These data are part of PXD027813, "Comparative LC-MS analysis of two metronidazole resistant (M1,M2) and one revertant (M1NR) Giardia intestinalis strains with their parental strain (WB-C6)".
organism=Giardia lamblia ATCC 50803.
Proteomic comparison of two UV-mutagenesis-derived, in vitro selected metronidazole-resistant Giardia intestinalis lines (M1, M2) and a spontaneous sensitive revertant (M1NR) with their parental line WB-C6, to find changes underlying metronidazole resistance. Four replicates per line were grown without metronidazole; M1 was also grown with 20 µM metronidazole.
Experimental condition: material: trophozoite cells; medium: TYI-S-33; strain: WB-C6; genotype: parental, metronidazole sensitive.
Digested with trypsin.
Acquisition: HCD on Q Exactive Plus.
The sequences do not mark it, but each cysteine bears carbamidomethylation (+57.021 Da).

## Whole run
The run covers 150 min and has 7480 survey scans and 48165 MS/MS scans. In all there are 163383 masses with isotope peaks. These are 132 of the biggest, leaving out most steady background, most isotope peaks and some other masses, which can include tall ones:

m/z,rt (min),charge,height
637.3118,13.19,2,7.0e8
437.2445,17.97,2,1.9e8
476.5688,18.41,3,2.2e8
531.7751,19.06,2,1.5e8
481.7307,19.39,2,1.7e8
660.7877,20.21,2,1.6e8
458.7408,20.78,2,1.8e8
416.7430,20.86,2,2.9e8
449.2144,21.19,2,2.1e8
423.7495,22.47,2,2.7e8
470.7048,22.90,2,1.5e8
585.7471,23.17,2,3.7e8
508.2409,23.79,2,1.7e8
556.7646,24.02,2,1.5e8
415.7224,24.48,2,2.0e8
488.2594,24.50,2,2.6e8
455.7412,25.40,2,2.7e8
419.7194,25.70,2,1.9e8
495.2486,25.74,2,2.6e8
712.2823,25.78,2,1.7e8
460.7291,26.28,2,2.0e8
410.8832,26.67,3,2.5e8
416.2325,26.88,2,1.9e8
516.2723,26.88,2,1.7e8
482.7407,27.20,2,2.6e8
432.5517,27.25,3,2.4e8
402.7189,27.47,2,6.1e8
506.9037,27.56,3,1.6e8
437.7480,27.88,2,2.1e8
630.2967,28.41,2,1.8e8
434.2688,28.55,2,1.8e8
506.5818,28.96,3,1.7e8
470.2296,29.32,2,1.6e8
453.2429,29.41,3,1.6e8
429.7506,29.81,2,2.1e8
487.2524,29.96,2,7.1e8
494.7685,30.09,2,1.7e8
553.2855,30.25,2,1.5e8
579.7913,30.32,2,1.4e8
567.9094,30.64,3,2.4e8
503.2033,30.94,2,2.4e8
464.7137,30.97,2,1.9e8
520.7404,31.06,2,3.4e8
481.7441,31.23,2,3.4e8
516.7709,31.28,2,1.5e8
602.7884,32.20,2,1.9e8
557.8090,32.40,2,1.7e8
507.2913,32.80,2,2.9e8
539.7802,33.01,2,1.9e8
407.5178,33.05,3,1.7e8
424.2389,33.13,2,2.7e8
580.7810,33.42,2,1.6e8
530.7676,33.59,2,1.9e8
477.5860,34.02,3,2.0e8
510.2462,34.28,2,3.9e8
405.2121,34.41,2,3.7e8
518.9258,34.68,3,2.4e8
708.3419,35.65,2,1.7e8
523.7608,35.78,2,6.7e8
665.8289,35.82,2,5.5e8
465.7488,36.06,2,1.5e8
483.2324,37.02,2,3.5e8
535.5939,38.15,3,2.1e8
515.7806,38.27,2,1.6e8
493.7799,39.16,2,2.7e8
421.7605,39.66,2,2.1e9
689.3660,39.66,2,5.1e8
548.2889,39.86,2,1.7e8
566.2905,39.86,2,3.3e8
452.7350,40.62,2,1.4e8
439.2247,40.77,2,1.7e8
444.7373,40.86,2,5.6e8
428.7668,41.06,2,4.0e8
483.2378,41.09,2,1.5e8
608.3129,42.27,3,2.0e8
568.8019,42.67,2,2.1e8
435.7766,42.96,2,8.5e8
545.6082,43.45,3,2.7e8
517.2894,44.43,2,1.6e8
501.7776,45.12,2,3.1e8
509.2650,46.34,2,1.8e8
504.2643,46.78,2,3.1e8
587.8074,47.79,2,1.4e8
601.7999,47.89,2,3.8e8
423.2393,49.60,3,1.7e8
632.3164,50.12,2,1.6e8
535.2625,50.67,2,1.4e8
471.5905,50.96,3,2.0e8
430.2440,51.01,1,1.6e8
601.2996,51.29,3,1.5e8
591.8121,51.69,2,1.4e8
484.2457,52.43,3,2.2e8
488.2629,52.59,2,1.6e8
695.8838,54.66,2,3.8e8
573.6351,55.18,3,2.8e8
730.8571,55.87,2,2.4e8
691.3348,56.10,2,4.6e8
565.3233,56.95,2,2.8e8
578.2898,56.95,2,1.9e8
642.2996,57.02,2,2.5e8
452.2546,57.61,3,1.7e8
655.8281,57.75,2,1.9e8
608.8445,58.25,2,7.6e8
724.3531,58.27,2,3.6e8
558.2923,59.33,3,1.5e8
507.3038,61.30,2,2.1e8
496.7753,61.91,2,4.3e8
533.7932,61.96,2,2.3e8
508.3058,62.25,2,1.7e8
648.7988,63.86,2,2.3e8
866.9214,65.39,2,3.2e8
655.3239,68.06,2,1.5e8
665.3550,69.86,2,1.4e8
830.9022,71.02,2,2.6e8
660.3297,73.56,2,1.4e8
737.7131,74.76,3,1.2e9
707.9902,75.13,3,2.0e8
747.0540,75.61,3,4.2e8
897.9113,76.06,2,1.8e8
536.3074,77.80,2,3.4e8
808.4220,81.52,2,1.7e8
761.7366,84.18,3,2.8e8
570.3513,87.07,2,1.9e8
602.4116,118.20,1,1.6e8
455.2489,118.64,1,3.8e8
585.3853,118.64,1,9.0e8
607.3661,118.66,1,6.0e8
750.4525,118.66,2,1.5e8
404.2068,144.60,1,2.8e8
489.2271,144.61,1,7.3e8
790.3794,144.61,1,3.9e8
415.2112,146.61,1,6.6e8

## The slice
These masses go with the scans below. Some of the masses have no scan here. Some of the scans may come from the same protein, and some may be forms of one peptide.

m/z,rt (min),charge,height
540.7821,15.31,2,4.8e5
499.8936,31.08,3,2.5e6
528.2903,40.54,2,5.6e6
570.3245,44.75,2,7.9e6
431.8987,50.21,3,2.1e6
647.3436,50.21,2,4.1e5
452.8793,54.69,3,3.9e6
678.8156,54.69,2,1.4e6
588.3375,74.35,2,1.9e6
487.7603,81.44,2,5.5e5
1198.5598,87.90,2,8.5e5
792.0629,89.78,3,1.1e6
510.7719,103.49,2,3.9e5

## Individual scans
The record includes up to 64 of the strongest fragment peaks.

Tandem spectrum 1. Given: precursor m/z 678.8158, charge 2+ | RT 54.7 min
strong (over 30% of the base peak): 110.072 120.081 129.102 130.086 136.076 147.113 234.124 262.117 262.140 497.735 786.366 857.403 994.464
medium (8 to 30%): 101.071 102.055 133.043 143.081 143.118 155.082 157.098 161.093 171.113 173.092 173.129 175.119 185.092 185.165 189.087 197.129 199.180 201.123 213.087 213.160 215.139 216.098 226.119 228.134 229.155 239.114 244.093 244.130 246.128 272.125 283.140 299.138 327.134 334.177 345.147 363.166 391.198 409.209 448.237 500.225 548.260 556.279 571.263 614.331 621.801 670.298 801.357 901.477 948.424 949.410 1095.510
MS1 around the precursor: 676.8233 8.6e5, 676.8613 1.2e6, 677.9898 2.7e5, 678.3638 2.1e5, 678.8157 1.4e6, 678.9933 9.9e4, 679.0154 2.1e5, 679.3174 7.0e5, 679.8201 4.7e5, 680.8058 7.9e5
Assignments: 102.055 [E immonium], 110.072 [H immonium], 120.081 [F immonium], 129.102 [y1-H2O], 130.086 [y1-NH3], 147.113 [y1], 155.082 [AT-H2O internal], 173.092 [AT internal], 234.124 [a2], 239.114 [TH internal], 244.130 [y2-H2O], 262.117 [b2], 262.140 [y2], 363.166 [b3], 391.198 [y3-H2O], 409.209 [y3], 497.735 [y8^2+], 500.225 [b4], 548.260 [y9^2+], 556.279 [y4], 571.263 [b5], 621.801 [y10^2+], 670.298 [prec-NH3^2+], 786.366 [y6], 801.357 [b7], 857.403 [y7], 948.424 [b8], 994.464 [y8]
Top candidate: NFTHATEFFDK
Assignment confidence: 99%

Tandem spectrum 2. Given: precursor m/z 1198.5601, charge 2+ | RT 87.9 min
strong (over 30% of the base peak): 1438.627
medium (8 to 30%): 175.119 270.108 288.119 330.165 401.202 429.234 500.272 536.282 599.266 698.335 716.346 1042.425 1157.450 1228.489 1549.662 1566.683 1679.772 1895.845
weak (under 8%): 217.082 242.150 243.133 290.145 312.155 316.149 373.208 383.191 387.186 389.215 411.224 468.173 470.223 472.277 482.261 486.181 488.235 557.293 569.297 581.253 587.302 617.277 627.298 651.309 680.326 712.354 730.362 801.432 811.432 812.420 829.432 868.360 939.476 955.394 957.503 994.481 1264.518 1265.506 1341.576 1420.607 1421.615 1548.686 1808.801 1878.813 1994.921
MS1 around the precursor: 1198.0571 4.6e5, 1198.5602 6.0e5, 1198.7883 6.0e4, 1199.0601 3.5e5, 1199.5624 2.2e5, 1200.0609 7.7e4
Assignments: 175.119 [y1], 217.082 [SE internal], 242.150 [IQ internal], 243.133 [EI internal], 270.108 [b3-H2O], 288.119 [b3], 290.145 [y2], 312.155 [SEI-H2O internal], 316.149 [VSE internal], 330.165 [SEI internal], 373.208 [a4], 383.191 [b4-H2O], 387.186 [LADS internal], 389.215 [y3], 401.202 [b4], 429.234 [SEIV internal], 472.277 [a5], 482.261 [b5-H2O], 500.272 [b5], 536.282 [y4], 569.297 [b6-H2O], 587.302 [b6], 651.309 [y5], 698.335 [b7-H2O], 716.346 [b7], 801.432 [a8], 829.432 [b8], 868.360 [y7], 939.476 [b9-H2O], 955.394 [y8], 1042.425 [y9], 1157.450 [y10], 1228.489 [y11], 1341.576 [y12], 1420.607 [y13-H2O], 1421.615 [y13-H2O 13C], 1438.627 [y13], 1548.686 [y14-H2O], 1549.662 [y14-NH3], 1566.683 [y14], 1679.772 [y15], 1808.801 [y16], 1878.813 [y17-NH3], 1895.845 [y17], 1994.921 [y18]
Top candidate: ASEIVSEIQPLADSSGCDFVDR at M+1
Assignment confidence: 99%

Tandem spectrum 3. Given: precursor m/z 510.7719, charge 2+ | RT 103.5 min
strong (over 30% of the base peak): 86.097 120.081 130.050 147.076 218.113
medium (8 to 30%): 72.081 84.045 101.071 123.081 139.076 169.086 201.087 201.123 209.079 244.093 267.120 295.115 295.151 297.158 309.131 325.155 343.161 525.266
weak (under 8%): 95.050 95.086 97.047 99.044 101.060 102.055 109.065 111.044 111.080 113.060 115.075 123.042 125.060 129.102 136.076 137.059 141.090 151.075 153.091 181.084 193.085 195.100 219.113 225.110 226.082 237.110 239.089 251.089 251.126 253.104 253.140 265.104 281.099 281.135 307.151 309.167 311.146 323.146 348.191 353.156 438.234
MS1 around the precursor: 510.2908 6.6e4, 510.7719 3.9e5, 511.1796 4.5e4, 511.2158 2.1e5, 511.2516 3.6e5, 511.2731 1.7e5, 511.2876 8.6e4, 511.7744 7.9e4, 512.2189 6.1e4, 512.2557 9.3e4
Assignments: 72.081 [V immonium], 84.045 [E-H2O immonium], 86.097 [L/I immonium], 101.071 [Q immonium], 102.055 [a1], 120.081 [F immonium], 130.050 [y1-NH3], 147.076 [y1], 201.087 [y2-NH3], 201.123 [LS internal], 218.113 [y2], 219.113 [FA internal], 226.082 [b2-H2O], 244.093 [b2], 325.155 [b3-H2O], 343.161 [b3], 348.191 [SLF internal], 438.234 [b4-H2O], 525.266 [b5-H2O]
Top candidate: ENVLSLFAQ
Assignment confidence: 95%

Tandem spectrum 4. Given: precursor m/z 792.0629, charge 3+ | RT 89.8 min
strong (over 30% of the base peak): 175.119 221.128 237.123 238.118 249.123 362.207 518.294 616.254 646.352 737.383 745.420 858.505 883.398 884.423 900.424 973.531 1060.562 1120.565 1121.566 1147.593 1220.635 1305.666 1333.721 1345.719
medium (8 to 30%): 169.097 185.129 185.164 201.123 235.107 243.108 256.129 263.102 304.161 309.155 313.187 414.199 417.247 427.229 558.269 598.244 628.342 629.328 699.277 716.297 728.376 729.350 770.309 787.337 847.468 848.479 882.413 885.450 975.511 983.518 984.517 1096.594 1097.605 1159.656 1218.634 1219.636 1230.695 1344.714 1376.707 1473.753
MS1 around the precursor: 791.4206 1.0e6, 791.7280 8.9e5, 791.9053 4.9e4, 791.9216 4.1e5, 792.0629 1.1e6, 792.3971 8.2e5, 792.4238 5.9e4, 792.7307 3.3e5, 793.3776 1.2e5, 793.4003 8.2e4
Assignments: 169.097 [PA internal], 175.119 [y1], 185.129 [b2], 238.118 [PAS-H2O internal], 243.108 [QN internal], 256.129 [PAS internal], 304.161 [y2], 313.187 [b3], 414.199 [PASAS internal], 417.247 [y3], 427.229 [b4], 518.294 [y4], 558.269 [b5], 628.342 [y5-H2O], 629.328 [y5-NH3], 646.352 [y5], 728.376 [y14-H2O^2+], 737.383 [y14^2+], 745.420 [y6], 770.309 [b8-NH3], 787.337 [b8], 858.505 [y7], 882.413 [b9-H2O], 883.398 [b9-NH3], 900.424 [b9], 973.531 [y8], 1060.562 [y9], 1147.593 [y10], 1218.634 [y11], 1219.636 [y11 13C], 1305.666 [y12], 1376.707 [y13], 1473.753 [y14]
Top candidate: AIQNMGDGLPASASSDLVQTIER at M+1
Assignment confidence: 99%

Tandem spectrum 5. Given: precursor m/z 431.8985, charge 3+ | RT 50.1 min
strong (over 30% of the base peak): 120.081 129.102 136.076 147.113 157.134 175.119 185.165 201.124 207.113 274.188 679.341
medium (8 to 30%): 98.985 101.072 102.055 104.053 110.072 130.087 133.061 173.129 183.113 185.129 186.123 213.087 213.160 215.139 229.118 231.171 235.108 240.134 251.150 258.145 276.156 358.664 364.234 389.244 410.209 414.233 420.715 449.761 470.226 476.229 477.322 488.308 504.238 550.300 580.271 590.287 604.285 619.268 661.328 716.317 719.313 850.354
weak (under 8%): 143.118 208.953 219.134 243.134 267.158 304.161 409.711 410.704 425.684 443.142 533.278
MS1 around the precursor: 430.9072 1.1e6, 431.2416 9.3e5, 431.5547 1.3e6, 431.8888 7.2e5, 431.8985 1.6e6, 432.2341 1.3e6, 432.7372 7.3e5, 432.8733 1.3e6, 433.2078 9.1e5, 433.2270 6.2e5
Assignments: 110.072 [H immonium], 175.119 [y1], 251.150 [b2], 274.188 [y2], 358.664 [y6^2+], 364.234 [b3], 477.322 [b4], 504.238 [y4], 619.268 [y5], 716.317 [y6]
Top candidate: IHLLTPDDDVR
Assignment confidence: 99%

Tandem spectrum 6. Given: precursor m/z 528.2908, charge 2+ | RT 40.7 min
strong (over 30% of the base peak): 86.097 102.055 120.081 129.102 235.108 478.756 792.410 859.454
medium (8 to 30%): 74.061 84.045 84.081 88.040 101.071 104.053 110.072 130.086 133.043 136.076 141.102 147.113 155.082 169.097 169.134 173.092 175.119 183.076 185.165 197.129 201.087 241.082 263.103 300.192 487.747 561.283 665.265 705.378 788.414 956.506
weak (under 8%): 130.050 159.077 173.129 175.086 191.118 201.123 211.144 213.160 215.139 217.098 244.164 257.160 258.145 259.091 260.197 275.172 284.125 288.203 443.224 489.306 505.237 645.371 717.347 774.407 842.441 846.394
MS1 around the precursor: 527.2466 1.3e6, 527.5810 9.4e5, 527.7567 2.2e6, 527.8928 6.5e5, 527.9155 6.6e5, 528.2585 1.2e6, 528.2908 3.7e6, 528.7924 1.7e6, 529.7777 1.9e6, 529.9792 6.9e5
Assignments: 84.081 [K-NH3 immonium], 86.097 [L/I immonium], 88.040 [D immonium], 129.102 [y1-H2O], 130.086 [y1-NH3], 147.113 [y1], 169.134 [a2], 197.129 [b2], 260.197 [y2], 284.125 [PAD internal], 478.756 [y9^2+], 788.414 [y7], 859.454 [y8], 956.506 [y9]
Top candidate: VPADDNALLK
Assignment confidence: 99%

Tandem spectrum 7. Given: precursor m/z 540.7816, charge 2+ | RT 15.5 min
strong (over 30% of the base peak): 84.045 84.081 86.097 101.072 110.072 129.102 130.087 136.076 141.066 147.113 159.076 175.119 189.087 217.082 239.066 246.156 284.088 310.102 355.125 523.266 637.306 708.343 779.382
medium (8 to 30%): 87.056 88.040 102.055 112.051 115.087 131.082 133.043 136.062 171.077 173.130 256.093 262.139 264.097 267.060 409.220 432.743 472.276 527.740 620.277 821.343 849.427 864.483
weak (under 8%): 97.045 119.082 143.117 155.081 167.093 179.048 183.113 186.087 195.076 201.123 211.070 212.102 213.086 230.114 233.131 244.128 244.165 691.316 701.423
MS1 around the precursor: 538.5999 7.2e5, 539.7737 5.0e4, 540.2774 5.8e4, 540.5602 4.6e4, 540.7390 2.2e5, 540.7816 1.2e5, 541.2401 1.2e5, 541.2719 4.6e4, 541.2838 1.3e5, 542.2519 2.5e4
Assignments: 84.045 [E-H2O immonium], 84.081 [K-NH3 immonium], 86.097 [L/I immonium], 88.040 [D immonium], 102.055 [E immonium], 129.102 [y1-H2O], 130.087 [y1-NH3], 136.076 [Y immonium], 147.113 [y1], 189.087 [a2], 217.082 [b2], 244.128 [y2-H2O], 262.139 [y2], 432.743 [y7^2+], 472.276 [y4], 701.423 [y6], 864.483 [y7]
Top candidate: SEYTKPIDK
Assignment confidence: 99%

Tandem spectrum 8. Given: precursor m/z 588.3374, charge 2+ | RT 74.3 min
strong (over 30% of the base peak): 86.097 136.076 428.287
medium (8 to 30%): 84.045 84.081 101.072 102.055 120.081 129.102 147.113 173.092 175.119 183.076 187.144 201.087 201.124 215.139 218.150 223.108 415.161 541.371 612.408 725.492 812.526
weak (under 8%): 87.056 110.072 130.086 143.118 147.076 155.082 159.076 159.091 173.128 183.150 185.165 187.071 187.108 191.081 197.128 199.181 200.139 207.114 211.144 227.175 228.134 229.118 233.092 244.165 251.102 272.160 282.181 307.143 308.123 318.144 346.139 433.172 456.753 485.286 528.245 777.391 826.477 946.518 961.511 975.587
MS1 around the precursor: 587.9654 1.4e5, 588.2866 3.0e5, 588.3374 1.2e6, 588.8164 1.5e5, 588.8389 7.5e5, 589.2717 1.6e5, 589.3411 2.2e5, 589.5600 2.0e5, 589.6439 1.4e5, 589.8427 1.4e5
Assignments: 84.045 [E-H2O immonium], 84.081 [K-NH3 immonium], 86.097 [L/I immonium], 102.055 [a1], 129.102 [y1-H2O], 130.086 [y1-NH3], 136.076 [Y immonium], 147.113 [y1], 173.092 [a2], 183.076 [b2-H2O], 183.150 [LP-CO internal], 200.139 [y2-H2O], 201.087 [b2], 201.124 [y2-NH3], 211.144 [LP internal], 218.150 [y2], 223.108 [YS-CO internal], 233.092 [YS-H2O internal], 251.102 [YS internal], 272.160 [SLA internal], 282.181 [ALP internal], 346.139 [b3-H2O], 428.287 [y4], 433.172 [b4-H2O], 541.371 [y5], 612.408 [y6], 725.492 [y7], 812.526 [y8], 975.587 [y9]
Top candidate: EAYSLALPLAK
Assignment confidence: 99%

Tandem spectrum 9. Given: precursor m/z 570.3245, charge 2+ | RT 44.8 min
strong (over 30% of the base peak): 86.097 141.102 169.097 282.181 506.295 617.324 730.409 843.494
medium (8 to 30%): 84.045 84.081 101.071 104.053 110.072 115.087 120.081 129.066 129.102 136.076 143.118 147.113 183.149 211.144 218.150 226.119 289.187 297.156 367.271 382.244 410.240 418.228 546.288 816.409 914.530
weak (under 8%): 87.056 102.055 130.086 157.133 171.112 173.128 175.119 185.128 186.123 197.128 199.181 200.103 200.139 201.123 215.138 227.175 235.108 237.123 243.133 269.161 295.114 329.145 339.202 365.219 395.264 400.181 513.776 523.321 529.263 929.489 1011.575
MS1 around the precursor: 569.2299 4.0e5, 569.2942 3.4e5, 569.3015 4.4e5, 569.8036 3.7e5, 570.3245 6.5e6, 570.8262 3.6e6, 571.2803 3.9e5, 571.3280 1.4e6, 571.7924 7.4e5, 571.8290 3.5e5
Assignments: 84.045 [E-H2O immonium], 84.081 [K-NH3 immonium], 86.097 [L/I immonium], 101.071 [a2], 102.055 [E immonium], 129.066 [b2], 129.102 [y1-H2O], 130.086 [y1-NH3], 141.102 [AP-CO internal], 147.113 [y1], 157.133 [AL-CO internal], 169.097 [AP internal], 185.128 [AL internal], 199.181 [LI-CO internal], 200.103 [AQ internal], 200.139 [y2-H2O], 201.123 [y2-NH3], 218.150 [y2], 226.119 [b3], 227.175 [LI internal], 269.161 [a4], 282.181 [PAL internal], 289.187 [y3], 297.156 [b4], 329.145 [AQE internal], 382.244 [a5], 395.264 [PALI internal], 400.181 [AQEA internal], 410.240 [b5], 418.228 [y4], 506.295 [y10^2+], 523.321 [b6], 529.263 [y5-NH3], 546.288 [y5], 617.324 [y6], 730.409 [y7], 843.494 [y8], 914.530 [y9], 1011.575 [y10]
Top candidate: GAPALIAQEAAK
Assignment confidence: 99%

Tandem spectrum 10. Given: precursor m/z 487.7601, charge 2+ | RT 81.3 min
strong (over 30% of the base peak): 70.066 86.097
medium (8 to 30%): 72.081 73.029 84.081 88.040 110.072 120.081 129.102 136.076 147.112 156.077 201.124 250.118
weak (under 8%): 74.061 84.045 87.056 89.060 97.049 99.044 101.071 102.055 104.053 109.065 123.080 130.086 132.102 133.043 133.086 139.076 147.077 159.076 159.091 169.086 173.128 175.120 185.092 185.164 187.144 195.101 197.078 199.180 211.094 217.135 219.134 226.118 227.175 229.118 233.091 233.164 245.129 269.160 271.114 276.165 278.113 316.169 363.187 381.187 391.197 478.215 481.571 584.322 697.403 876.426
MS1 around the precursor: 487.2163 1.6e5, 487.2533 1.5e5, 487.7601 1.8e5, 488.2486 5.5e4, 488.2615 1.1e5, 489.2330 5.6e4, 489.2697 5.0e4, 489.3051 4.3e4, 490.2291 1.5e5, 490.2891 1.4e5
Assignments: nothing assigned
Top candidate: not identified

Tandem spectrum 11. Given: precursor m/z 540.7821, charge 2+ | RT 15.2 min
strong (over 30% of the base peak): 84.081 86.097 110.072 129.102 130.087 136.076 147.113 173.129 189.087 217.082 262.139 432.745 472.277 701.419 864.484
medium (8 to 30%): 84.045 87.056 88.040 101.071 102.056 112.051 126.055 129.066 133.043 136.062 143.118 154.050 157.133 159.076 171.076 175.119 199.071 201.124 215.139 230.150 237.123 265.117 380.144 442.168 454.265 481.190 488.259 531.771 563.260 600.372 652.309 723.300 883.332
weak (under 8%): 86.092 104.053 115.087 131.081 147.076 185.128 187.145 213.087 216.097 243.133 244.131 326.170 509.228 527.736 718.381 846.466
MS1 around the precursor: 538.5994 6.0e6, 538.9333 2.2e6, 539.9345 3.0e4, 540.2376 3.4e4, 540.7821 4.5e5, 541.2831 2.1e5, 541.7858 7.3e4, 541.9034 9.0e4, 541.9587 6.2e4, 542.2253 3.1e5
Same precursor as scan 7 and at about the same time. Shared peaks include scan 7's b2, y1, y2, y4, y6, y7 and y7^2+.
Assignments: 84.045 [E-H2O immonium], 84.081 [K-NH3 immonium], 86.097 [L/I immonium], 88.040 [D immonium], 102.056 [E immonium], 129.102 [y1-H2O], 130.087 [y1-NH3], 136.076 [Y immonium], 147.113 [y1], 189.087 [a2], 199.071 [b2-H2O], 217.082 [b2], 230.150 [TK internal], 237.123 [YT-CO internal], 244.131 [y2-H2O], 262.139 [y2], 265.117 [YT internal], 326.170 [PID internal], 380.144 [b3], 432.745 [y7^2+], 454.265 [y4-H2O], 472.277 [y4], 481.190 [b4], 488.259 [y8-H2O^2+], 600.372 [y5], 701.419 [y6], 846.466 [y7-H2O], 864.484 [y7]
Top candidate: SEYTKPIDK
Assignment confidence: 99%

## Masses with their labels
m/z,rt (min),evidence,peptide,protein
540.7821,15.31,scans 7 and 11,SEYTKPIDK,Ubiquitin thioesterase OTU (A8B7X7)
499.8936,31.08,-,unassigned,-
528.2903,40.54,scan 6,VPADDNALLK,Spindle pole protein (A8BCS1)
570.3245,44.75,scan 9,GAPALIAQEAAK,Spindle pole protein (A8BCS1)
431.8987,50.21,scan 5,IHLLTPDDDVR,Ubiquitin thioesterase OTU (A8B7X7)
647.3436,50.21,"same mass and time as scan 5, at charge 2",IHLLTPDDDVR,Ubiquitin thioesterase OTU (A8B7X7)
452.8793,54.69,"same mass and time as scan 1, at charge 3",NFTHATEFFDK,Spindle pole protein (A8BCS1)
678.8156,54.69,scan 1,NFTHATEFFDK,Spindle pole protein (A8BCS1)
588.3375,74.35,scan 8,EAYSLALPLAK,Spindle pole protein (A8BCS1)
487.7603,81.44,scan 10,unassigned,-
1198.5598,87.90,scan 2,ASEIVSEIQPLADSSGCDFVDR at M+1,Spindle pole protein (A8BCS1)
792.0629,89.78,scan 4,AIQNMGDGLPASASSDLVQTIER at M+1,Spindle pole protein (A8BCS1)
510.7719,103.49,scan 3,ENVLSLFAQ,Spindle pole protein (A8BCS1)

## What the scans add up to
- Scans 1, 2, 3, 4, 6, 8 and 9: 7 peptides of Spindle pole protein (GL50803_007031, A8BCS1). These scans cover residues 14-46, 62-72, 136-144, 152-173, 200-211 and 215-225 of its 995 residues.
- Scans 5, 7 and 11: 2 peptides of Ubiquitin thioesterase OTU (GL50803_0088556, A8B7X7). These scans cover residues 49-57 and 286-296 of its 328 residues.